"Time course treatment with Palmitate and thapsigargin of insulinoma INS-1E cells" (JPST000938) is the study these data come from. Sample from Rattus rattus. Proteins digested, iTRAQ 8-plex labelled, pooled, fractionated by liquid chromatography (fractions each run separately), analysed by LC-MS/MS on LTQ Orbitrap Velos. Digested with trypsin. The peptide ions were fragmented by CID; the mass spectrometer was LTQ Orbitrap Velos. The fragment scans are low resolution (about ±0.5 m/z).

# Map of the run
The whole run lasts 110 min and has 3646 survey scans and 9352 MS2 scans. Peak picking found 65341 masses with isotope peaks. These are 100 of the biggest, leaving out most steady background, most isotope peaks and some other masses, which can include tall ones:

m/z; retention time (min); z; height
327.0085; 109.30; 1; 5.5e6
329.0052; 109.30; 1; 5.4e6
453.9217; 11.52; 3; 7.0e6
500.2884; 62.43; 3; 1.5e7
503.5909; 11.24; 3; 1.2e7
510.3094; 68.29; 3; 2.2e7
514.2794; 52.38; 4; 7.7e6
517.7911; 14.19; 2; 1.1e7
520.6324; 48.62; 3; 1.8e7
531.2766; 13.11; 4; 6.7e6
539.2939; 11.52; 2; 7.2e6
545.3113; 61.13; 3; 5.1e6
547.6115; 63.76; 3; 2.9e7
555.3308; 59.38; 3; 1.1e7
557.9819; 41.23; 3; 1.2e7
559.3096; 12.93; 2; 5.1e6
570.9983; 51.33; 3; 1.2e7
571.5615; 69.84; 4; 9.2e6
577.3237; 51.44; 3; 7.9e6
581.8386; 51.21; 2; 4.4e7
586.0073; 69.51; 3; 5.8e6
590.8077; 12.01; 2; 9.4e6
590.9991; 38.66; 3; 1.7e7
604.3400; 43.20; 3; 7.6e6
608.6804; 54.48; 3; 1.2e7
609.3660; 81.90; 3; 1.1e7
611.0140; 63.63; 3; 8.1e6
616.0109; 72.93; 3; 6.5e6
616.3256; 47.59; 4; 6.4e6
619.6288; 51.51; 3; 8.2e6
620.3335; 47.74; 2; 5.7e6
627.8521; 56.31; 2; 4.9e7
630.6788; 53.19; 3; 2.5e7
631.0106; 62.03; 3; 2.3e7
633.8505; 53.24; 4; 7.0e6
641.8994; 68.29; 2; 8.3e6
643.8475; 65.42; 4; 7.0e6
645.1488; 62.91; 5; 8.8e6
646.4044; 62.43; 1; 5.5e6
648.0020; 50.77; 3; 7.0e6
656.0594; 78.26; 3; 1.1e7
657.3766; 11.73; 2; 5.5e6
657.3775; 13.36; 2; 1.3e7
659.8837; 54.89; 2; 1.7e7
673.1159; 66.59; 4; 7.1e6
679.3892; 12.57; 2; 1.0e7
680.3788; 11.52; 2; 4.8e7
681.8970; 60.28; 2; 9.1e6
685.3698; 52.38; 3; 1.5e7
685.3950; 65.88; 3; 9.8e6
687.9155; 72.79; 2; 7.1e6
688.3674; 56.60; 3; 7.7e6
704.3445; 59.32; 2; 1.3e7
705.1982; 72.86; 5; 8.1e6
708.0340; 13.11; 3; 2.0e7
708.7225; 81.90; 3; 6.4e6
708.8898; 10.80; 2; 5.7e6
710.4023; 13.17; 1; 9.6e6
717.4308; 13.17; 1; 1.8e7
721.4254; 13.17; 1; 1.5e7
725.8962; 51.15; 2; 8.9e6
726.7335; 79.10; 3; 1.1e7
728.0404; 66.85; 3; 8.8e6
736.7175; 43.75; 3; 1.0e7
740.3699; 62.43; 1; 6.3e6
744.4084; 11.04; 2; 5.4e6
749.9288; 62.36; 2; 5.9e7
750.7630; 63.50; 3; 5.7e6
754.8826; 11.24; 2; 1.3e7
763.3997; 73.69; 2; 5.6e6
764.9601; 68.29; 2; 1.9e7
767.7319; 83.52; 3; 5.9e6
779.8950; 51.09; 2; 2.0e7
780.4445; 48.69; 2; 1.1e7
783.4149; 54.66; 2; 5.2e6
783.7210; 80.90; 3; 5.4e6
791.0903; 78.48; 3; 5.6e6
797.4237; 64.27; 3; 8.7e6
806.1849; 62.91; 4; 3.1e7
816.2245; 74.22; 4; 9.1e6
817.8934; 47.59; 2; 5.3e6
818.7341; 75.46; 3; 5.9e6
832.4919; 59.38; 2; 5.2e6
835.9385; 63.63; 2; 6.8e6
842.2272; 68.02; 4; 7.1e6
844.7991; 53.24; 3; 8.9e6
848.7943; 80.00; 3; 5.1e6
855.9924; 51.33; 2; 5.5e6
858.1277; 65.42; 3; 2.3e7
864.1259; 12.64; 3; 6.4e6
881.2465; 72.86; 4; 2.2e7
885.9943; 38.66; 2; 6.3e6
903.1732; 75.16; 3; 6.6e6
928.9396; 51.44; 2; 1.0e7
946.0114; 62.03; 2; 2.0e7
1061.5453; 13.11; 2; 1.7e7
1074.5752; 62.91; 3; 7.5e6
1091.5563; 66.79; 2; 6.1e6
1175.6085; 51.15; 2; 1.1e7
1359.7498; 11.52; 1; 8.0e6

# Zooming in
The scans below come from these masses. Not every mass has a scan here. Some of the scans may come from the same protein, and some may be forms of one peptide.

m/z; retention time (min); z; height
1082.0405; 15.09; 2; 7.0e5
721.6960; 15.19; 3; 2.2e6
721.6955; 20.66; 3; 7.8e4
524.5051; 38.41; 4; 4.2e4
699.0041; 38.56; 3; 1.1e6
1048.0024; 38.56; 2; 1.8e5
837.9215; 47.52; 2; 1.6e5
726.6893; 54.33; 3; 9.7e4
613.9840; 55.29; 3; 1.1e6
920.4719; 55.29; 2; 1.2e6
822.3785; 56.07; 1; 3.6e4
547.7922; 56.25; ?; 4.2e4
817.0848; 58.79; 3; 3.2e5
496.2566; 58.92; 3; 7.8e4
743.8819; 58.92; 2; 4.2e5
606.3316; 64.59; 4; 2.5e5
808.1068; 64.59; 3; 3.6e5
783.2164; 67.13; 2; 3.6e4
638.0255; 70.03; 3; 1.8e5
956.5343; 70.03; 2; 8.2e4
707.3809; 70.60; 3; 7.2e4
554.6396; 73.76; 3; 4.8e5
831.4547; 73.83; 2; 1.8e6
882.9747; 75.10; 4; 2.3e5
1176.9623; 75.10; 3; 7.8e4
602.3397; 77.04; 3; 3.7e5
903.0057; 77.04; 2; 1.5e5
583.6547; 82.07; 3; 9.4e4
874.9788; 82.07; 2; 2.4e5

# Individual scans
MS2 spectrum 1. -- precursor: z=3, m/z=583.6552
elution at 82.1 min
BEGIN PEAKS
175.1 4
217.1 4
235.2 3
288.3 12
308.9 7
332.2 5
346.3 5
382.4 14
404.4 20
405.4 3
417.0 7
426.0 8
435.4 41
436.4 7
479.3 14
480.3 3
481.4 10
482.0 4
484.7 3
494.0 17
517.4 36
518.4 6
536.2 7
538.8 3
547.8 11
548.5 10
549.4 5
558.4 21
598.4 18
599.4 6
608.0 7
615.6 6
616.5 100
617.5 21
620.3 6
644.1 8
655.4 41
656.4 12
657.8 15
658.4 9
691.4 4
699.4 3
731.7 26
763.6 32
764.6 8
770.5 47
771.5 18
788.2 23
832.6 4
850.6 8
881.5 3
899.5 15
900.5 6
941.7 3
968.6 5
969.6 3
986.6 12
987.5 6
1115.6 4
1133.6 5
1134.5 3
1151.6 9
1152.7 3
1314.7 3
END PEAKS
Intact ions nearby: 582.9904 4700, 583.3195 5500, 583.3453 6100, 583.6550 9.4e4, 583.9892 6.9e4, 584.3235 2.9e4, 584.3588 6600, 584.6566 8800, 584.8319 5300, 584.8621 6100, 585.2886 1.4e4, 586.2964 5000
Peptide call: [iTRAQ8plex]-VLVFSEDGYFLR (confidence 0.99)
Peak identities: y1 175.1 | y2 288.3 | b4(2+) 382.4 | b1 404.4 | b1 13C 405.4 | y3 435.4 | y3 13C 436.4 | b6-H2O(2+) 481.4 | y8(2+) 494.0 | b2 517.4 | b2 13C 518.4 | b7(2+) 547.8 | y9-H2O(2+) 558.4 | y4 598.4 | y4 13C 599.4 | y10-H2O(2+) 608.0 | b3 616.5 | b3 13C 617.5 | y5 655.4 | y5 13C 656.4 | b9(2+) 657.8 | b10(2+) 731.7 | b4 763.6 | b4 13C 764.6 | y6 770.5 | y6 13C 771.5 | b11(2+) 788.2 | b5-H2O 832.6 | b5 850.6 | y7-H2O 881.5 | y7 899.5 | y7 13C 900.5 | y8-H2O 968.6 | y8-H2O 13C 969.6 | y8 986.6 | y8 13C 987.5 | y9-H2O 1115.6 | y9 1133.6 | y9 13C 1134.5 | b8 1151.6 | b8 13C 1152.7 | b9 1314.7

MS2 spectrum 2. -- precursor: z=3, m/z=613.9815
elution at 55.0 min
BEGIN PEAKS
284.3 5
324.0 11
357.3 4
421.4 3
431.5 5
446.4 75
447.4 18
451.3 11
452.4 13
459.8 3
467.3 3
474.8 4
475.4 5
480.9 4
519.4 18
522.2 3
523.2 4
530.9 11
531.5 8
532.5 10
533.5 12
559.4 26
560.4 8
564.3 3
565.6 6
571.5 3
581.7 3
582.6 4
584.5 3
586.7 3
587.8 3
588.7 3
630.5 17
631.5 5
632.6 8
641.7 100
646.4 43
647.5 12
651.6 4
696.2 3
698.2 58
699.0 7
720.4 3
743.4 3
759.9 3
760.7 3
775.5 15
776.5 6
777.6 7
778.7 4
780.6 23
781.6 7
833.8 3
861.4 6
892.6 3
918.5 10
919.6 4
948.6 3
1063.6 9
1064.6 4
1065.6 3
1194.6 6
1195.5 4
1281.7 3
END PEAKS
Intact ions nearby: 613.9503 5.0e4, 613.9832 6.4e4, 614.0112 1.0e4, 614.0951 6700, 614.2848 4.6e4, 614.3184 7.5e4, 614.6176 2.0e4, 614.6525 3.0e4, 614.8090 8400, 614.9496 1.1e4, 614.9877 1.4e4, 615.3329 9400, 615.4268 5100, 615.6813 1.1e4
Peptide call: [iTRAQ8plex]-TSGTEPADFALPSSR (confidence 0.99)
Peak identities: y4 446.4 | y4 13C 447.4 | y10(2+) 530.9 | b3-H2O or b8(2+) 532.5 | y5 559.4 | y5 13C 560.4 | y6 630.5 | y6 13C 631.5 | b10(2+) 641.7 | b4 651.6 | b11(2+) 698.2 | y7 777.6 | y7 13C 778.7 | b5 780.6 | b5 13C 781.6 | y8 892.6 | b7 948.6 | b8 1063.6 | b8 13C 1064.6 | b10 1281.7

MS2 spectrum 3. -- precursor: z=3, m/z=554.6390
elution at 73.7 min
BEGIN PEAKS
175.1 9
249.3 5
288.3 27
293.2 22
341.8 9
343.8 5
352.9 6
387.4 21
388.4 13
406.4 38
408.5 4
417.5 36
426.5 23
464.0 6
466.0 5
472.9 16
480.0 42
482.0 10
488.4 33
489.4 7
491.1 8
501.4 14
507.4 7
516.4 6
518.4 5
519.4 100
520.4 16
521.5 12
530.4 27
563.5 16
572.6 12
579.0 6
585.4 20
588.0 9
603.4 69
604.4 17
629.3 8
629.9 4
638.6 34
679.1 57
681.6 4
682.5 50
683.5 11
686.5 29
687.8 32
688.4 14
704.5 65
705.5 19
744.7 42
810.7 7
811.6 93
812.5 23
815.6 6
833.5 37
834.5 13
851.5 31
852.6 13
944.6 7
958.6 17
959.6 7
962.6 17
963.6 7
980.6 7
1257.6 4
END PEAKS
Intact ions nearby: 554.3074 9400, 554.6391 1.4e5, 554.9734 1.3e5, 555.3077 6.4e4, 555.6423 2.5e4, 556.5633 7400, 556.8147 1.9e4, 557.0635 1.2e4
Peptide call: [iTRAQ8plex]-TIYEFTDTVIR (confidence 0.99)
Peak identities: y1 175.1 | y2 288.3 | y5-H2O(2+) 293.2 | b3(2+) 341.8 | y6-H2O(2+) 343.8 | y6(2+) 352.9 | y3 387.4 | b1 406.4 | y7-H2O(2+) 417.5 | y7(2+) 426.5 | b5(2+) 480.0 | y8-H2O(2+) 482.0 | y4 488.4 | y4 13C 489.4 | y8(2+) 491.1 | b2-H2O 501.4 | b2 519.4 | b2 13C 520.4 | b6(2+) 530.4 | y9-H2O(2+) 563.5 | y9(2+) 572.6 | b7-H2O(2+) 579.0 | b7(2+) 588.0 | y5 603.4 | y5 13C 604.4 | b8(2+) 638.6 | b9-H2O(2+) 679.1 | b3 682.5 | b3 13C 683.5 | y6-H2O 686.5 | b9(2+) 687.8 | y6 704.5 | y6 13C 705.5 | b10(2+) 744.7 | b4 811.6 | b4 13C 812.5 | y7 851.5 | y7 13C 852.6 | b5 958.6 | b5 13C 959.6 | y8-H2O 962.6 | y8 980.6 | b8-H2O 1257.6

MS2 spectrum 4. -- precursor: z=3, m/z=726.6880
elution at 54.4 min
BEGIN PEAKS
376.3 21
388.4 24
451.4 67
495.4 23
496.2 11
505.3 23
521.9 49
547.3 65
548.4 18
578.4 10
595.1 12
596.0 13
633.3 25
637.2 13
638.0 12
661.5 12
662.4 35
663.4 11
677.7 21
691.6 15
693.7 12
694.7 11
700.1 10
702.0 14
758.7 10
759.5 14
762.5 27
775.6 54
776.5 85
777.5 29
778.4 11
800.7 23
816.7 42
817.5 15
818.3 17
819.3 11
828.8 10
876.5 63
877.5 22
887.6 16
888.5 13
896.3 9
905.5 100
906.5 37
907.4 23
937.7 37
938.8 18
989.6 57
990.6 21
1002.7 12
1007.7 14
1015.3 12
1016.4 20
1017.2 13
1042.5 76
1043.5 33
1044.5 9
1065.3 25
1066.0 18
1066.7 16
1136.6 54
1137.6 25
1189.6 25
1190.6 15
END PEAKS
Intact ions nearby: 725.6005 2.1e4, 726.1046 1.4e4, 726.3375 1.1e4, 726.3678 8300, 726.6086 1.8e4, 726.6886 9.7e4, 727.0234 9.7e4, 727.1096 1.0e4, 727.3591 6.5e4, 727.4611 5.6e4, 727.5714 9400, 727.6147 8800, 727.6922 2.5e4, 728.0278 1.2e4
Peptide call: [iTRAQ8plex]-AEQENLFHENDC[Carbamidomethyl]IVR (confidence 0.99)
Peak identities: b1 376.3 | b2 505.3 | y8(2+) 521.9 | y4 547.3 | y4 13C 548.4 | b3 633.3 | y5 662.4 | y5 13C 663.4 | b9(2+) 702.0 | b4 762.5 | y6 776.5 | y6 13C 777.5 | b11(2+) 816.7 | b5 876.5 | b5 13C 877.5 | y7 905.5 | y7 13C 906.5 | b6 989.6 | b6 13C 990.6 | b14(2+) 1002.7 | y8 1042.5 | y8 13C 1043.5 | b7 1136.6 | b7 13C 1137.6 | y9 1189.6 | y9 13C 1190.6

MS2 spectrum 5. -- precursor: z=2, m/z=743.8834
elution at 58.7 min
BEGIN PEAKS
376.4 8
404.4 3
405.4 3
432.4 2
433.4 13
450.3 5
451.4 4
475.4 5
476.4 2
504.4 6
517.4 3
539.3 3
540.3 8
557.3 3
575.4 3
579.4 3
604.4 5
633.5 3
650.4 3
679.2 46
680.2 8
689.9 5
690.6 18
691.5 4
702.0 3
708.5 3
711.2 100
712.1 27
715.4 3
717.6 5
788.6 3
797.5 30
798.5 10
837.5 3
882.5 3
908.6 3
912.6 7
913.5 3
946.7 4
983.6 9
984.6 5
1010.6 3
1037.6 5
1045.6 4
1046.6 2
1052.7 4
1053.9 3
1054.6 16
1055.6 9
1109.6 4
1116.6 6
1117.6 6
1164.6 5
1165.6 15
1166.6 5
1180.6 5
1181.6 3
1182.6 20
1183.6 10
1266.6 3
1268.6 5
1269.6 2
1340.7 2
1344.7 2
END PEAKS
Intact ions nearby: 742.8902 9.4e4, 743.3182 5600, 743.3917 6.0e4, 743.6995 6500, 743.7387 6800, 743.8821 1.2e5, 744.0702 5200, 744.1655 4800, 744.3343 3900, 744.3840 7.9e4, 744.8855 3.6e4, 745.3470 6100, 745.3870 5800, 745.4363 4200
Peptide call: [iTRAQ8plex]-QAADFAEQFR (confidence 0.99)
Peak identities: y3-H2O 432.4 | b1 433.4 | y3 450.3 | b2 504.4 | b3 575.4 | y4 579.4 | y5-NH3 633.5 | y5 650.4 | b4 690.6 | b4 13C 691.5 | y6 797.5 | y6 13C 798.5 | b5 837.5 | b6 908.6 | y7 912.6 | y7 13C 913.5 | y8 983.6 | y8 13C 984.6 | y9 1054.6 | y9 13C 1055.6 | b8 1165.6 | b8 13C 1166.6

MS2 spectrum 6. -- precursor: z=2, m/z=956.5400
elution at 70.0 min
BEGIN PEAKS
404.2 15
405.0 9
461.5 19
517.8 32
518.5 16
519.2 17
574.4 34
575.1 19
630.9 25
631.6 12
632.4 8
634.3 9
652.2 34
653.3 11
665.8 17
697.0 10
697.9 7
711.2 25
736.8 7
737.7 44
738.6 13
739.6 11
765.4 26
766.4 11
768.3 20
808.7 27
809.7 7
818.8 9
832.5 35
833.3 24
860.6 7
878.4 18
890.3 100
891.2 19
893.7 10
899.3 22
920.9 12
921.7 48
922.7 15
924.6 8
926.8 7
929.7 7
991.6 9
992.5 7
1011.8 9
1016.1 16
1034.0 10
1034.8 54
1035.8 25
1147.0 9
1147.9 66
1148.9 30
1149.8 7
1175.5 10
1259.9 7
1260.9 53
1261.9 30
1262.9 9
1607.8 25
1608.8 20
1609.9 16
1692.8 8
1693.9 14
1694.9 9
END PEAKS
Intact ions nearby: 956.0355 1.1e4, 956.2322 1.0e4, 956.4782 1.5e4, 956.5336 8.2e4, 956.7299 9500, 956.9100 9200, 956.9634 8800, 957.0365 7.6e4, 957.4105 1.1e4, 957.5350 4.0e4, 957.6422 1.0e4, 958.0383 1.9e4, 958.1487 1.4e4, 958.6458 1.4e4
Peptide call: [iTRAQ8plex]-K[iTRAQ8plex]ALLLLC[Carbamidomethyl]GGEDD (confidence 0.90)
Peak identities: y6-H2O 634.3 | y6 652.2 | y6 13C 653.3 | b7(2+) 711.2 | b1 737.7 | b1 13C 738.6 | y7 765.4 | y7 13C 766.4 | b9(2+) 768.3 | b2 808.7 | b2 13C 809.7 | b10(2+) 832.5 | y8-H2O 860.6 | y8 878.4 | b11(2+) 890.3 | a3 893.7 | b3 921.7 | b3 13C 922.7 | y9 991.6 | y9 13C 992.5 | b4 1034.8 | b4 13C 1035.8 | b5 1147.9 | b5 13C 1148.9 | y11 1175.5 | b6 1260.9 | b6 13C 1261.9

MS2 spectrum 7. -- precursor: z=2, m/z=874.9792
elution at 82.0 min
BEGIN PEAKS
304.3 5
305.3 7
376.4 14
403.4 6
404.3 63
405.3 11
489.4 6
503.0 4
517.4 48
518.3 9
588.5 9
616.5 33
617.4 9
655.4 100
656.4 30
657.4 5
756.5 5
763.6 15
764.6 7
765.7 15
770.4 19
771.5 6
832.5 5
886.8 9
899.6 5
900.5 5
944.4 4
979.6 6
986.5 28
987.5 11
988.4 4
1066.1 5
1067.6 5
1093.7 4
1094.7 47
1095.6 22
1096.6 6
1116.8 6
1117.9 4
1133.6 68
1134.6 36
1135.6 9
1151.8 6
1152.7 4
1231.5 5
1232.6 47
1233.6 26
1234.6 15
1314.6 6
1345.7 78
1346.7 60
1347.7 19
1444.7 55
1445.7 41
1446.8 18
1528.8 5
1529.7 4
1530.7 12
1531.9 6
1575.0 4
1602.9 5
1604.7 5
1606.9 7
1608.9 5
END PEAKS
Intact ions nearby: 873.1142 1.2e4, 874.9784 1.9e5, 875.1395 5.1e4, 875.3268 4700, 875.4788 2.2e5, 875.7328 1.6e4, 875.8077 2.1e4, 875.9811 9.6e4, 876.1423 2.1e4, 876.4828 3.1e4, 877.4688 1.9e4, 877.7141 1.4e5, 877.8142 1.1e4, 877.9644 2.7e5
Same neutral mass as scan 1, at another charge and at about the same time. Shared peaks include scan 1's b4, b8, b9, y5, y6, y7, y8 and y9.
Peptide call: [iTRAQ8plex]-VLVFSEDGYFLR (confidence 0.99)
Peak identities: a1 376.4 | b1 404.3 | b1 13C 405.3 | a2 489.4 | b2 517.4 | b2 13C 518.3 | a3 588.5 | b3 616.5 | b3 13C 617.4 | y5 655.4 | y5 13C 656.4 | b4 763.6 | b4 13C 764.6 | y6 770.4 | y6 13C 771.5 | b5-H2O 832.5 | y7 899.6 | b6 979.6 | y8 986.5 | y8 13C 987.5 | b7 1094.7 | b7 13C 1095.6 | y9 1133.6 | y9 13C 1134.6 | b8 1151.8 | b8 13C 1152.7 | y10 1232.6 | y10 13C 1233.6 | b9 1314.6 | y11 1345.7 | y11 13C 1346.7 | b11 1575.0

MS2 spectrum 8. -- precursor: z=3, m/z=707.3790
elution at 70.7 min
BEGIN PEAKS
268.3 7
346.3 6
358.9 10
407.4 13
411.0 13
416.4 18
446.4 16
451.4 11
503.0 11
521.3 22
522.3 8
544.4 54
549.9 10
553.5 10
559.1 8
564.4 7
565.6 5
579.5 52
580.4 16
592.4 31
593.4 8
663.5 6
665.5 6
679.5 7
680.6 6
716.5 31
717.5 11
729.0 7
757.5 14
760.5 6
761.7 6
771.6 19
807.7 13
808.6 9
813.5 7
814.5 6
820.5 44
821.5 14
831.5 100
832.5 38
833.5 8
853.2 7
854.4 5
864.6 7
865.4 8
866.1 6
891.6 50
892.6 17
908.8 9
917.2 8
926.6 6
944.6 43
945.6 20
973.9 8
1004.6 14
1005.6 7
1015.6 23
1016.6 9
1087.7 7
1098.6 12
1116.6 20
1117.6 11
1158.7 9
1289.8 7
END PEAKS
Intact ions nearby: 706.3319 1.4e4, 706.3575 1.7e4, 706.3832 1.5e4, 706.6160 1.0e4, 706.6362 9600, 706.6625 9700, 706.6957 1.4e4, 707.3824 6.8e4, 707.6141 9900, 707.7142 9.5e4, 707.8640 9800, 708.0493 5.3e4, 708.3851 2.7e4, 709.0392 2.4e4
Peptide call: [iTRAQ8plex]-TDAVEALTALN[Deamidated]HYQIR (confidence 0.98)
Peak identities: b4(2+) 346.3 | y5(2+) 358.9 | y10(3+) or b5(2+) 411.0 | y3 or y6(2+) 416.4 | b6(2+) 446.4 | b7(2+) 503.0 | b2 521.3 | b2 13C 522.3 | b8-H2O(2+) 544.4 | y9-H2O(2+) 549.9 | b8(2+) 553.5 | y9(2+) 559.1 | a3 564.4 | y4 579.5 | y4 13C 580.4 | b3 592.4 | b3 13C 593.4 | a4 663.5 | y5 716.5 | y5 13C 717.5 | b12(2+) 771.6 | y6-H2O 813.5 | b5 820.5 | b5 13C 821.5 | y6 831.5 | y6 13C 832.5 | b13(2+) 853.2 | b6 891.6 | b6 13C 892.6 | b14(2+) 917.2 | y7-H2O 926.6 | y7 944.6 | y7 13C 945.6 | b15(2+) 973.9 | b7 1004.6 | b7 13C 1005.6 | y8 1015.6 | y8 13C 1016.6 | b8-H2O 1087.7 | y9-H2O 1098.6 | y9 1116.6 | y9 13C 1117.6 | b9-H2O 1158.7 | b10 1289.8

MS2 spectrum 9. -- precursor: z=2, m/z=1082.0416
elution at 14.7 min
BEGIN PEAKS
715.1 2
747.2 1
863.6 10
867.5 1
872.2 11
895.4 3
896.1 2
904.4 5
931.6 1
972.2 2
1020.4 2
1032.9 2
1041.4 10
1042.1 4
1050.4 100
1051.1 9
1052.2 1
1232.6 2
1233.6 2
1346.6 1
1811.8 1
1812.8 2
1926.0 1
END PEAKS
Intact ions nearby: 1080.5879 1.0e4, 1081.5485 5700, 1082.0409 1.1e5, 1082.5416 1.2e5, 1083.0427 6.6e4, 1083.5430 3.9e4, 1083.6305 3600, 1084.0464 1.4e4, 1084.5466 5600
Peptide call: [Acetyl]-AQDQGEK[iTRAQ8plex]ENPM[Oxidation]RELR (confidence 0.90)
Peak identities: y12(2+) 904.4 | b8 1232.6 | b8 13C 1233.6 | b9 1346.6

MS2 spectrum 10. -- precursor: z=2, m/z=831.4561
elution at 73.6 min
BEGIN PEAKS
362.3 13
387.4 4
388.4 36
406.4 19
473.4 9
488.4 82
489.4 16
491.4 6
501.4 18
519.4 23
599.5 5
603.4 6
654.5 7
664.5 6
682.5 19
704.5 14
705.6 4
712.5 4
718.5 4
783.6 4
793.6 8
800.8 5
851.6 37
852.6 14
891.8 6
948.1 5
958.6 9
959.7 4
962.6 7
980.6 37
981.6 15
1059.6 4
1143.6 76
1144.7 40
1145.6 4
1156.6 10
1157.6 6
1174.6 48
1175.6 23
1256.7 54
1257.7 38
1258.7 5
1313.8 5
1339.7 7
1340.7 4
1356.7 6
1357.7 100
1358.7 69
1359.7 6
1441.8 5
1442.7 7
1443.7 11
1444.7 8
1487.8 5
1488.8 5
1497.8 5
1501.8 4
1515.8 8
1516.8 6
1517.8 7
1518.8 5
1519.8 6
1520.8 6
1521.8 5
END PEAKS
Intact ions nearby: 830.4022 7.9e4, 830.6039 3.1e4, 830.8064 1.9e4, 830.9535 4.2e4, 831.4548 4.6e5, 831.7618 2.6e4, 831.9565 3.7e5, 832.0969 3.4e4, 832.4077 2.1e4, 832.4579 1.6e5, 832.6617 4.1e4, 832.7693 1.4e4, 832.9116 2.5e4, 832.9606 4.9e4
Same neutral mass as scan 3, at another charge and at about the same time. The peaks in common include that scan's b3, b5, y3, y4, y5, y6, y7 and y8.
Peptide call: [iTRAQ8plex]-TIYEFTDTVIR (confidence 0.99)
Peak identities: y3 387.4 | b1 406.4 | y4 488.4 | y4 13C 489.4 | a2 491.4 | b2-H2O 501.4 | b2 519.4 | y5 603.4 | a3 654.5 | b3-H2O 664.5 | b3 682.5 | y6 704.5 | y6 13C 705.6 | a4 783.6 | b4-H2O 793.6 | y7 851.6 | y7 13C 852.6 | b5 958.6 | b5 13C 959.7 | y8-H2O 962.6 | y8 980.6 | y8 13C 981.6 | b6 1059.6 | y9 1143.6 | y9 13C 1144.7 | b7-H2O 1156.6 | b7-H2O 13C 1157.6 | b7 1174.6 | b7 13C 1175.6 | y10 1256.7 | y10 13C 1257.7 | b9-H2O 1356.7 | b10 1487.8 | b10 13C 1488.8

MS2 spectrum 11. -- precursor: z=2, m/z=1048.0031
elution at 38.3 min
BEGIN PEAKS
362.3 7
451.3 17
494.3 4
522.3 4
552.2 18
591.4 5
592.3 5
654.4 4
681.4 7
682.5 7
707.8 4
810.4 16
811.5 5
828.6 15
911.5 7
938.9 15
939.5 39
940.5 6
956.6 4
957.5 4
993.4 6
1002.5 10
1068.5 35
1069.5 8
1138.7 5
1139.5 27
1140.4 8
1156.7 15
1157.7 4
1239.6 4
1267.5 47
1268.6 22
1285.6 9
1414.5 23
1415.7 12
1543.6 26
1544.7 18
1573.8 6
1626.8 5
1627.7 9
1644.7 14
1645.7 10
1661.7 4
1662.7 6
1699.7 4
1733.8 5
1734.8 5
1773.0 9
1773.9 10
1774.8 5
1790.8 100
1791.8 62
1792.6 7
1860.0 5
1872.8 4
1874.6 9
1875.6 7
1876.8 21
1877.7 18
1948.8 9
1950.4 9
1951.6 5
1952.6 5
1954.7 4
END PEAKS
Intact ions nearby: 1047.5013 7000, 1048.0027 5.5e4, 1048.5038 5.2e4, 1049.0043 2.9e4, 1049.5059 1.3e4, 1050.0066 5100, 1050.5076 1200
Peptide call: [iTRAQ8plex]-GC[Carbamidomethyl]C[Carbamidomethyl]QEEAQFETK[iTRAQ8plex] (confidence 0.99)
Peak identities: b1 362.3 | y1 451.3 | a2 494.3 | b2 522.3 | y2 552.2 | a3 654.4 | y3 681.4 | b3 682.5 | b4 810.4 | y4 828.6 | a5 911.5 | b5 939.5 | b5 13C 940.5 | y5 956.6 | b6 1068.5 | b6 13C 1069.5 | y7-H2O 1138.7 | b7 1139.5 | b7 13C 1140.4 | y7 1156.7 | y7 13C 1157.7 | a8 1239.6 | b8 1267.5 | b8 13C 1268.6 | y8 1285.6 | b9 1414.5 | b9 13C 1415.7 | b10 1543.6 | b10 13C 1544.7 | y10 1573.8 | b11-H2O 1626.8 | b11-NH3 1627.7 | b11 1644.7 | b11 13C 1645.7 | y11 1733.8 | y11 13C 1734.8

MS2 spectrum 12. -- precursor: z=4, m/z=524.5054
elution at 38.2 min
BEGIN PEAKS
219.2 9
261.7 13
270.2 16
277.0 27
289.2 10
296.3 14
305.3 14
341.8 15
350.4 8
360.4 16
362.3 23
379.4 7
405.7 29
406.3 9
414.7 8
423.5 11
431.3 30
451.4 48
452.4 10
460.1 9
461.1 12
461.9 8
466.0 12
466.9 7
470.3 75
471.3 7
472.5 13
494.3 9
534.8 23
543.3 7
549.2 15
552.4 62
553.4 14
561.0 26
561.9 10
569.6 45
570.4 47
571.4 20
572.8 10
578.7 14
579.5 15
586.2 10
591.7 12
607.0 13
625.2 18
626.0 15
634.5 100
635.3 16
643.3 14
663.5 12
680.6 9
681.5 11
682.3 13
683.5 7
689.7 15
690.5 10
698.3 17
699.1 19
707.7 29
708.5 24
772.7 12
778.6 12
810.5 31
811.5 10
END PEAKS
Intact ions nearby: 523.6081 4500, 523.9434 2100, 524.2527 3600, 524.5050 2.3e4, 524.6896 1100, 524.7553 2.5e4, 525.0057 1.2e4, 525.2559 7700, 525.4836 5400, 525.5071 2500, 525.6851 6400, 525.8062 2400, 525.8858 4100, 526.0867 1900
The same neutral mass as scan 11, at another charge and at about the same time. Shared peaks include scan 11's b1, b3, b4, y1, y2 and y3.
Peptide call: [iTRAQ8plex]-GC[Carbamidomethyl]C[Carbamidomethyl]QEEAQFETK[iTRAQ8plex] (confidence 0.99)
Peak identities: b1 362.3 | y4(2+) 414.7 | y1 451.4 | y1 13C 452.4 | b5(2+) 470.3 | a2 494.3 | b6(2+) 534.8 | y2 552.4 | y2 13C 553.4 | b7(2+) 570.4 | b8(2+) 634.5 | y8(2+) 643.3 | y3 681.5 | b3 682.3 | b3 13C 683.5 | y9(2+) or b9(2+) 707.7 | b10(2+) 772.7 | b4 810.5 | b4 13C 811.5

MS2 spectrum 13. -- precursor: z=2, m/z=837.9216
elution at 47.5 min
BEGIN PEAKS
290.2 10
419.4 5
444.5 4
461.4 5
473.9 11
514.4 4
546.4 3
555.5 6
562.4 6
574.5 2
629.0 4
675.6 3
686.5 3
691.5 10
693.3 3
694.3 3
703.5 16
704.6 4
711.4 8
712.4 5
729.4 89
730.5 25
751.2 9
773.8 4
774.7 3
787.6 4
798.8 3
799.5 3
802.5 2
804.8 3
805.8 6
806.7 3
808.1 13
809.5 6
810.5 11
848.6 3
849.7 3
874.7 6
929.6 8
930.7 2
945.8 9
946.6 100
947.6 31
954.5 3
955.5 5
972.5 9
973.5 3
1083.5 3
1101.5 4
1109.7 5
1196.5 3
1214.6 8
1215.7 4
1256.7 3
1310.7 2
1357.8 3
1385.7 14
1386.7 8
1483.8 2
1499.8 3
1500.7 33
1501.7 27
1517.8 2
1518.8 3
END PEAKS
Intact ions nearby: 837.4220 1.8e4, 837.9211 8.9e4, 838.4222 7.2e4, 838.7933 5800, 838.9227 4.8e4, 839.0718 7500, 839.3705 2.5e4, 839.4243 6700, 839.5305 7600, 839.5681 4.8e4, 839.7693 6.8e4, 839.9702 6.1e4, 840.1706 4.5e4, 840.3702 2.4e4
Peptide call: [iTRAQ8plex]-RIEQDYFEDR (confidence 0.99)
Peak identities: y2 290.2 | y3 419.4 | b1 461.4 | b5(2+) 473.9 | b2 574.5 | a3 675.6 | b3-NH3 686.5 | b3 703.5 | b3 13C 704.6 | y5-H2O 711.4 | y5 729.4 | y5 13C 730.5 | b9(2+) 751.2 | b5-NH3 929.6 | b5-NH3 13C 930.7 | b5 946.6 | b5 13C 947.6 | y7-H2O 954.5 | y7-NH3 955.5 | y7 972.5 | y7 13C 973.5 | y8-H2O 1083.5 | y8 1101.5 | b6 1109.7 | y9-H2O 1196.5 | y9 1214.6 | y9 13C 1215.7 | b7 1256.7 | a8 1357.8 | b8 1385.7 | b8 13C 1386.7 | b9-NH3 1483.8 | b9 1500.7 | b9 13C 1501.7

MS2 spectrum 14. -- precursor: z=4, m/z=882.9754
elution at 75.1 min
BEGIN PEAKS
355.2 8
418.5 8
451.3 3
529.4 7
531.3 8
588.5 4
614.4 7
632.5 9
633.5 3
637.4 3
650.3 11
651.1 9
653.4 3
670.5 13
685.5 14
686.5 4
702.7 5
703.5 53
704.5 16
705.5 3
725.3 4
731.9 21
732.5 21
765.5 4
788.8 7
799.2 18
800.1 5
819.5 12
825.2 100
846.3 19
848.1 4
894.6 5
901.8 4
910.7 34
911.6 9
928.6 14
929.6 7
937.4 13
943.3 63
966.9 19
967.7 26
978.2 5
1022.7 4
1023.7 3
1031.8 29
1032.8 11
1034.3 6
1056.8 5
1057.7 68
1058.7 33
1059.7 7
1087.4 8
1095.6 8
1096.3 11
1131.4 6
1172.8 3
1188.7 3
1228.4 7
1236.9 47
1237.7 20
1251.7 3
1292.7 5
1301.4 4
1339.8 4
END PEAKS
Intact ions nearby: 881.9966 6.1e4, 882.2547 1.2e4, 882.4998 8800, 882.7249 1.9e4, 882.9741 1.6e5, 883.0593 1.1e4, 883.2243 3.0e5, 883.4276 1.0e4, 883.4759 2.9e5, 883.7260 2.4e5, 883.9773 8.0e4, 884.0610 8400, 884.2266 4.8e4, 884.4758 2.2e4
Peptide call: [iTRAQ8plex]-ILTAPQEPNAQEIEDIYGLNGQIEHK[iTRAQ8plex] (confidence 0.99)
Peak identities: b1 418.5 | y1 451.3 | b2 531.3 | y2 588.5 | b3-H2O 614.4 | b3 632.5 | b3 13C 633.5 | y9(2+) 650.3 | b10(2+) 670.5 | b4-H2O 685.5 | b4-H2O 13C 686.5 | b4 703.5 | b4 13C 704.5 | y10(2+) 731.9 | b12(2+) 799.2 | y19(3+) 825.2 | y13(2+) or y21(3+) 910.7 | b6 928.6 | b6 13C 929.6 | y22(3+) 943.3 | y14(2+) or y23(3+) 966.9 | y15(2+) 1031.8 | b16(2+) 1034.3 | b7 1057.7 | b7 13C 1058.7 | y16(2+) 1095.6 | y17(2+) 1131.4 | y19(2+) 1236.9 | b9-NH3 1251.7 | y20(2+) 1301.4 | b10 1339.8

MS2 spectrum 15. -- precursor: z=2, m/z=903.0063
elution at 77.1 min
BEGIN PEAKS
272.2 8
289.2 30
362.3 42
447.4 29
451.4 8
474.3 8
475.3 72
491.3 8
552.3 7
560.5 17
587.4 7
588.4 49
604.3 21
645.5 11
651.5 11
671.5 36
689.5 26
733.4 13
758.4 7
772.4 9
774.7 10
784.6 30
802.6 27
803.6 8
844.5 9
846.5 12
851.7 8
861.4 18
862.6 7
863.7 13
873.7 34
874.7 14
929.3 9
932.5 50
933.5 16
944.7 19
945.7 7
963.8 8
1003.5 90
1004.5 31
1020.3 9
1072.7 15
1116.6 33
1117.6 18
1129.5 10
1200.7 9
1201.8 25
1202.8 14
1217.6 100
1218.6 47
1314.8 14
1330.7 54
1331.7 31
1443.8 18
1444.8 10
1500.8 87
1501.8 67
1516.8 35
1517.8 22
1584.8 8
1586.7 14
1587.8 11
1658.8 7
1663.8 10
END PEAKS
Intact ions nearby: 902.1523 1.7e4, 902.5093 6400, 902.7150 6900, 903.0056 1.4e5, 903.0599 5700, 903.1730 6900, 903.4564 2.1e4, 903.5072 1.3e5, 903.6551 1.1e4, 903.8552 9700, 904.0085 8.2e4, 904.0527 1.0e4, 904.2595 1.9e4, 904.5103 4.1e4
Peptide call: [iTRAQ8plex]-GLITIAAQELSDNR (confidence 0.99)
Peak identities: y2-NH3 272.2 | y2 289.2 | b1 362.3 | a2 447.4 | y4-NH3 474.3 | b2 475.3 | y4 491.3 | a3 560.5 | y5-NH3 587.4 | b3 588.4 | y5 604.3 | b4-H2O 671.5 | b4 689.5 | y6 733.4 | b5-H2O 784.6 | b5 802.6 | b5 13C 803.6 | y7-NH3 844.5 | y7 861.4 | y7 13C 862.6 | b6 873.7 | b6 13C 874.7 | y8 932.5 | y8 13C 933.5 | b7 944.7 | b7 13C 945.7 | y9 1003.5 | y9 13C 1004.5 | b8 1072.7 | y10 1116.6 | y10 13C 1117.6 | y11-NH3 1200.7 | b9 1201.8 | b9 13C 1202.8 | y11 1217.6 | y11 13C 1218.6 | b10 1314.8 | y12 1330.7 | y12 13C 1331.7 | y13 1443.8 | y13 13C 1444.8 | b12 1516.8 | b12 13C 1517.8

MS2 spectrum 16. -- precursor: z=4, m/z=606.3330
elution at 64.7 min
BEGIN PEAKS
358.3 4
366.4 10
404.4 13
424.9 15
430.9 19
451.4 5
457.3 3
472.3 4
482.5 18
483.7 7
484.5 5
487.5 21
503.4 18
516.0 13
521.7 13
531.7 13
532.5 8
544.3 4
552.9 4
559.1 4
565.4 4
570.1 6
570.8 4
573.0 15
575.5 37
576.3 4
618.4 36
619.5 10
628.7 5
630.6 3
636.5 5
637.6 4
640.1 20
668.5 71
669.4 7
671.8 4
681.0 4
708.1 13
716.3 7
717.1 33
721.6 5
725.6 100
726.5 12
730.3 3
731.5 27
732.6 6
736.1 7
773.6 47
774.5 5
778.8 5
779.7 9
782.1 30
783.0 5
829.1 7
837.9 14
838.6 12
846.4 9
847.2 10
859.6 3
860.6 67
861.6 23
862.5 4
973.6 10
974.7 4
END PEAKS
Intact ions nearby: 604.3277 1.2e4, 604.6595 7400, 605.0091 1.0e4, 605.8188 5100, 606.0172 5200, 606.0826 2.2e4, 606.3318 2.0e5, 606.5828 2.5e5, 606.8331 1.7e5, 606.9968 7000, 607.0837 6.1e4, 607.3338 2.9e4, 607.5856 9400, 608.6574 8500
Peptide call: [iTRAQ8plex]-VVDIEINGESVDLHM[Oxidation]K[iTRAQ8plex] (confidence 0.99)
Peak identities: b4(2+) 366.4 | b1 404.4 | y4(2+) 424.9 | y1 451.4 | y5(2+) 482.5 | b2 503.4 | y11(3+) 521.7 | b8(2+) 573.0 | y7(2+) 575.5 | b3 618.4 | b3 13C 619.5 | y8(2+) 640.1 | y9(2+) 668.5 | b10(2+) 681.0 | y10(2+) 725.6 | b4 731.5 | b4 13C 732.6 | y11(2+) 782.1 | y12(2+) 846.4 | b5 860.6 | b5 13C 861.6 | b6 973.6 | b6 13C 974.7

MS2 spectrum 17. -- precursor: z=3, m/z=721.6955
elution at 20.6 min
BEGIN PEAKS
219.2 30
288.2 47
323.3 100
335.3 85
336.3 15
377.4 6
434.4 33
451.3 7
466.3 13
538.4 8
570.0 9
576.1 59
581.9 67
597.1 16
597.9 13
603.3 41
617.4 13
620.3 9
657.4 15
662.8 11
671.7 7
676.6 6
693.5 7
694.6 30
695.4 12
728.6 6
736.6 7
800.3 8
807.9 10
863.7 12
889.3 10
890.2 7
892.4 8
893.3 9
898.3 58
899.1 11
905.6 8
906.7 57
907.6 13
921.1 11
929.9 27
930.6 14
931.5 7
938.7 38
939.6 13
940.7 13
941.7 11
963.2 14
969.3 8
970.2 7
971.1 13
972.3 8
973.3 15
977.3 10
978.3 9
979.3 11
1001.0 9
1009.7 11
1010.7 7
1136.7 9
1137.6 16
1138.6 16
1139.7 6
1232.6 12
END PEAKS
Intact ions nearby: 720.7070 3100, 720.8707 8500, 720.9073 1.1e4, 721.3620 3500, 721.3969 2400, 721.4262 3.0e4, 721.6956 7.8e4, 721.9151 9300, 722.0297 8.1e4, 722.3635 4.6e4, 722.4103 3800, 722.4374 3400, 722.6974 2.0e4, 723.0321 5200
Peptide call: [Acetyl]-AQDQGEK[iTRAQ8plex]ENPM[Oxidation]RELR (confidence 0.45)
Peak identities: y2 288.2 | y7(2+) 466.3 | y12(3+) 603.3 | y6-NH3 800.3 | b13(2+) 938.7 | b8 1232.6

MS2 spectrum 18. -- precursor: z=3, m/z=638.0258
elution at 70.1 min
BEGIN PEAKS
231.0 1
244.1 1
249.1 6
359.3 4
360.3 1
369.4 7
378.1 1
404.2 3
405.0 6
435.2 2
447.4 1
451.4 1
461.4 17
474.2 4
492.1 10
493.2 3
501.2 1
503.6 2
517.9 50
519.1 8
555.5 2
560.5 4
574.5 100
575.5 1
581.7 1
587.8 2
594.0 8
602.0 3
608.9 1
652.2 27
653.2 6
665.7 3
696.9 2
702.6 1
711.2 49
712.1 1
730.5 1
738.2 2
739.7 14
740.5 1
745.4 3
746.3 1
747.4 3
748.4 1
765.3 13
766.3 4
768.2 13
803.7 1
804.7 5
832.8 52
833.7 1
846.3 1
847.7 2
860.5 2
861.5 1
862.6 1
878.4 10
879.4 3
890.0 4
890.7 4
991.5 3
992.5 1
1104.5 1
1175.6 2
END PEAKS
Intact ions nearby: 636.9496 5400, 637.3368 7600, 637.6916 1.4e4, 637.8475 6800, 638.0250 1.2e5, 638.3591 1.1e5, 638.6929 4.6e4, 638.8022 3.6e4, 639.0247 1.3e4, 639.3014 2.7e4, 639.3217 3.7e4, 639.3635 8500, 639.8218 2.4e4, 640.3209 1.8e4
The same neutral mass as scan 6, in a different charge state and at about the same time. The peaks in common include scan 6's b7(2+), b9(2+), b10(2+), b11(2+), y6, y7, y8 and y9.
Peptide call: [iTRAQ8plex]-K[iTRAQ8plex]ALLLLC[Carbamidomethyl]GGEDD (confidence 0.99)
Peak identities: y2 249.1 | b1(2+) 369.4 | b2(2+) 405.0 | b3(2+) 461.4 | y5-H2O 474.2 | y5 492.1 | y5 13C 493.2 | b4(2+) 517.9 | b5(2+) 574.5 | y6 652.2 | y6 13C 653.2 | b7(2+) 711.2 | b8(2+) 739.7 | y7 765.3 | y7 13C 766.3 | b9(2+) 768.2 | b10(2+) 832.8 | y8 878.4 | y8 13C 879.4 | b11(2+) 890.0 | y9 991.5 | y9 13C 992.5 | y10 1104.5

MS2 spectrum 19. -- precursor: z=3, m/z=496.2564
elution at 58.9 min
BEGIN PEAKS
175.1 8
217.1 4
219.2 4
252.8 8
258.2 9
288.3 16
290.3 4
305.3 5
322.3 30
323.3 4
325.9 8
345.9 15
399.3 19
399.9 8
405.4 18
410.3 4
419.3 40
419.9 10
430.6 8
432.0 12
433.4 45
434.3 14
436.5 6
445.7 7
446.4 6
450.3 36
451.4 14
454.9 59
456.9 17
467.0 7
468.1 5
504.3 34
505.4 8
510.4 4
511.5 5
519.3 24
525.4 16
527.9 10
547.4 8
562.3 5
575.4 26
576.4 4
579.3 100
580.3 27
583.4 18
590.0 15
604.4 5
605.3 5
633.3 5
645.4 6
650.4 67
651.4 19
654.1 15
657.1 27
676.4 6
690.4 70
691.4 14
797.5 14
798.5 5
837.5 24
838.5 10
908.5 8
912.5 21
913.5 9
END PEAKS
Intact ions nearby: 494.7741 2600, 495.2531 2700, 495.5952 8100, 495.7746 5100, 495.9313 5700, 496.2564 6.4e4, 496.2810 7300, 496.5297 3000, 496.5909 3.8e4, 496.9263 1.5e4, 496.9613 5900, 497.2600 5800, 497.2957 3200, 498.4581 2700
Same neutral mass as scan 5, in a different charge state and at about the same time. The peaks in common include that scan's b4, b5, b6, y3, y4, y5, y6 and y7.
Peptide call: [iTRAQ8plex]-QAADFAEQFR (confidence 0.99)
Peak identities: y1 175.1 | y4(2+) 290.3 | y2-NH3 305.3 | y2 322.3 | y5(2+) 325.9 | y6(2+) 399.3 | a1 405.4 | b5-H2O(2+) 410.3 | b5(2+) 419.3 | b1 433.4 | b1 13C 434.3 | y3 450.3 | y3 13C 451.4 | b6(2+) 454.9 | y7(2+) 456.9 | b2 504.3 | b2 13C 505.4 | b7-H2O(2+) 510.4 | y9(2+) 527.9 | a3 547.4 | y4-NH3 562.3 | b3 575.4 | b3 13C 576.4 | y4 579.3 | y4 13C 580.3 | b8(2+) 583.4 | y5-NH3 633.3 | y5 650.4 | y5 13C 651.4 | b9(2+) 657.1 | b4 690.4 | b4 13C 691.4 | y6 797.5 | y6 13C 798.5 | b5 837.5 | b5 13C 838.5 | b6 908.5 | y7 912.5 | y7 13C 913.5

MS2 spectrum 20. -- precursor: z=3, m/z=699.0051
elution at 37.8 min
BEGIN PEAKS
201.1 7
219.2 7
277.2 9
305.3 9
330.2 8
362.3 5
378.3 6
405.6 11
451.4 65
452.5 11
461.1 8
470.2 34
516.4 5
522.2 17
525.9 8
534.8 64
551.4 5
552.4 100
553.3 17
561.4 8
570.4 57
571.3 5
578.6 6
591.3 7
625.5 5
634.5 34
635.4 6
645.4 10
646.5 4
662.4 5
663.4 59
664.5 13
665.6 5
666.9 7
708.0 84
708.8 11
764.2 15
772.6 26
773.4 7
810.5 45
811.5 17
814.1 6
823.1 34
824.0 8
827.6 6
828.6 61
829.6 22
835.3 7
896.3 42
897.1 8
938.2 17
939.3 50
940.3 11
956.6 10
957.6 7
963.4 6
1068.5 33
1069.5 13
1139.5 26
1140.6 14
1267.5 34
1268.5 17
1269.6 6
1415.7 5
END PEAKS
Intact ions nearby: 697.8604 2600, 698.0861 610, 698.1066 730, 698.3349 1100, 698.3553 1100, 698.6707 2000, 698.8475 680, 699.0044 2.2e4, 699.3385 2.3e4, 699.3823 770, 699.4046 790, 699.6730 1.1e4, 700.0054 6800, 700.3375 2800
The same neutral mass as scan 12, in a different charge state and at about the same time. The peaks in common include that scan's b4, b5(2+), b6(2+), b7(2+), b8(2+), b10(2+), y1 and y2.
Peptide call: [iTRAQ8plex]-GC[Carbamidomethyl]C[Carbamidomethyl]QEEAQFETK[iTRAQ8plex] (confidence 0.99)
Peak identities: b1 362.3 | y1 451.4 | y1 13C 452.5 | b5(2+) 470.2 | b2 522.2 | b6-H2O(2+) 525.9 | b6(2+) 534.8 | y2 552.4 | y2 13C 553.3 | b7-H2O(2+) 561.4 | b7(2+) 570.4 | b8-H2O(2+) 625.5 | b8(2+) 634.5 | y3-H2O 663.4 | y3-H2O 13C 664.5 | b9(2+) 708.0 | b10(2+) 772.6 | b4 810.5 | b11-H2O(2+) 814.1 | b11(2+) 823.1 | y4 828.6 | y4 13C 829.6 | b5 939.3 | b5 13C 940.3 | y5 956.6 | y5 13C 957.6 | b6 1068.5 | b6 13C 1069.5 | b7 1139.5 | b7 13C 1140.6 | b8 1267.5 | b8 13C 1268.5

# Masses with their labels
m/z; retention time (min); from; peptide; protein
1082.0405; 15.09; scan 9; [Acetyl]-AQDQGEK[iTRAQ8plex]ENPM[Oxidation]RELR; Rpl11
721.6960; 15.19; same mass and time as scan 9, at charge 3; [Acetyl]-AQDQGEK[iTRAQ8plex]ENPM[Oxidation]RELR; Rpl11
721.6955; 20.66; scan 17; [Acetyl]-AQDQGEK[iTRAQ8plex]ENPM[Oxidation]RELR (only a guess); Rpl11, if the peptide is right
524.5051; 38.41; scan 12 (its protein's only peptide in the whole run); [iTRAQ8plex]-GC[Carbamidomethyl]C[Carbamidomethyl]QEEAQFETK[iTRAQ8plex]; Selenof (rests on one peptide)
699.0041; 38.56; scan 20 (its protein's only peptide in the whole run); [iTRAQ8plex]-GC[Carbamidomethyl]C[Carbamidomethyl]QEEAQFETK[iTRAQ8plex]; Selenof (rests on one peptide)
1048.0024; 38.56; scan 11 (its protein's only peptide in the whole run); [iTRAQ8plex]-GC[Carbamidomethyl]C[Carbamidomethyl]QEEAQFETK[iTRAQ8plex]; Selenof (rests on one peptide)
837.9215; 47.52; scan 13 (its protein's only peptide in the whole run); [iTRAQ8plex]-RIEQDYFEDR; Mtx2 (rests on one peptide)
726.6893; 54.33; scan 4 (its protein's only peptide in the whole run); [iTRAQ8plex]-AEQENLFHENDC[Carbamidomethyl]IVR; Pard3 (rests on one peptide)
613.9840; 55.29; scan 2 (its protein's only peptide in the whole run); [iTRAQ8plex]-TSGTEPADFALPSSR; Tp53bp1 (rests on one peptide)
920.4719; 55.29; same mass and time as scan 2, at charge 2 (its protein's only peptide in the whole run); [iTRAQ8plex]-TSGTEPADFALPSSR; Tp53bp1 (rests on one peptide)
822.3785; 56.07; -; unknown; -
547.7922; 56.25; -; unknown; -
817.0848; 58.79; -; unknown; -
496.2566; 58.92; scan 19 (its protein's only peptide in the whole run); [iTRAQ8plex]-QAADFAEQFR; Cdkn2aipnl (rests on one peptide)
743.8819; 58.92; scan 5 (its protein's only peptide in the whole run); [iTRAQ8plex]-QAADFAEQFR; Cdkn2aipnl (rests on one peptide)
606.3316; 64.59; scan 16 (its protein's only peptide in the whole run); [iTRAQ8plex]-VVDIEINGESVDLHM[Oxidation]K[iTRAQ8plex]; Lpin1 (rests on one peptide)
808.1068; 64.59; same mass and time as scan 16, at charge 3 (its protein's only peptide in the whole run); [iTRAQ8plex]-VVDIEINGESVDLHM[Oxidation]K[iTRAQ8plex]; Lpin1 (rests on one peptide)
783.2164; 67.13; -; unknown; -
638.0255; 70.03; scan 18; [iTRAQ8plex]-K[iTRAQ8plex]ALLLLC[Carbamidomethyl]GGEDD; Anxa5
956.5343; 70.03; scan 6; [iTRAQ8plex]-K[iTRAQ8plex]ALLLLC[Carbamidomethyl]GGEDD; Anxa5
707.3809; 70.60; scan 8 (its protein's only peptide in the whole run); [iTRAQ8plex]-TDAVEALTALN[Deamidated]HYQIR; Hnrnpll (rests on one peptide)
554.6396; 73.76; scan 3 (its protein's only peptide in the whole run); [iTRAQ8plex]-TIYEFTDTVIR; Pdk1 (rests on one peptide)
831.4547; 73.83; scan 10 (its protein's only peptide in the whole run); [iTRAQ8plex]-TIYEFTDTVIR; Pdk1 (rests on one peptide)
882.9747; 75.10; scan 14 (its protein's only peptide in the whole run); [iTRAQ8plex]-ILTAPQEPNAQEIEDIYGLNGQIEHK[iTRAQ8plex]; Ldah (rests on one peptide)
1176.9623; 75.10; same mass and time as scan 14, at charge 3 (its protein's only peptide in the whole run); [iTRAQ8plex]-ILTAPQEPNAQEIEDIYGLNGQIEHK[iTRAQ8plex]; Ldah (rests on one peptide)
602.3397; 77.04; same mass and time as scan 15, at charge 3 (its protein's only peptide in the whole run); [iTRAQ8plex]-GLITIAAQELSDNR; Cpne2 (rests on one peptide)
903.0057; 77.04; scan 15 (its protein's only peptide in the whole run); [iTRAQ8plex]-GLITIAAQELSDNR; Cpne2 (rests on one peptide)
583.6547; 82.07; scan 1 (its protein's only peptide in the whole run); [iTRAQ8plex]-VLVFSEDGYFLR; Nhlrc3 (rests on one peptide)
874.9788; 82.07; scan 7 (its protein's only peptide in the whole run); [iTRAQ8plex]-VLVFSEDGYFLR; Nhlrc3 (rests on one peptide)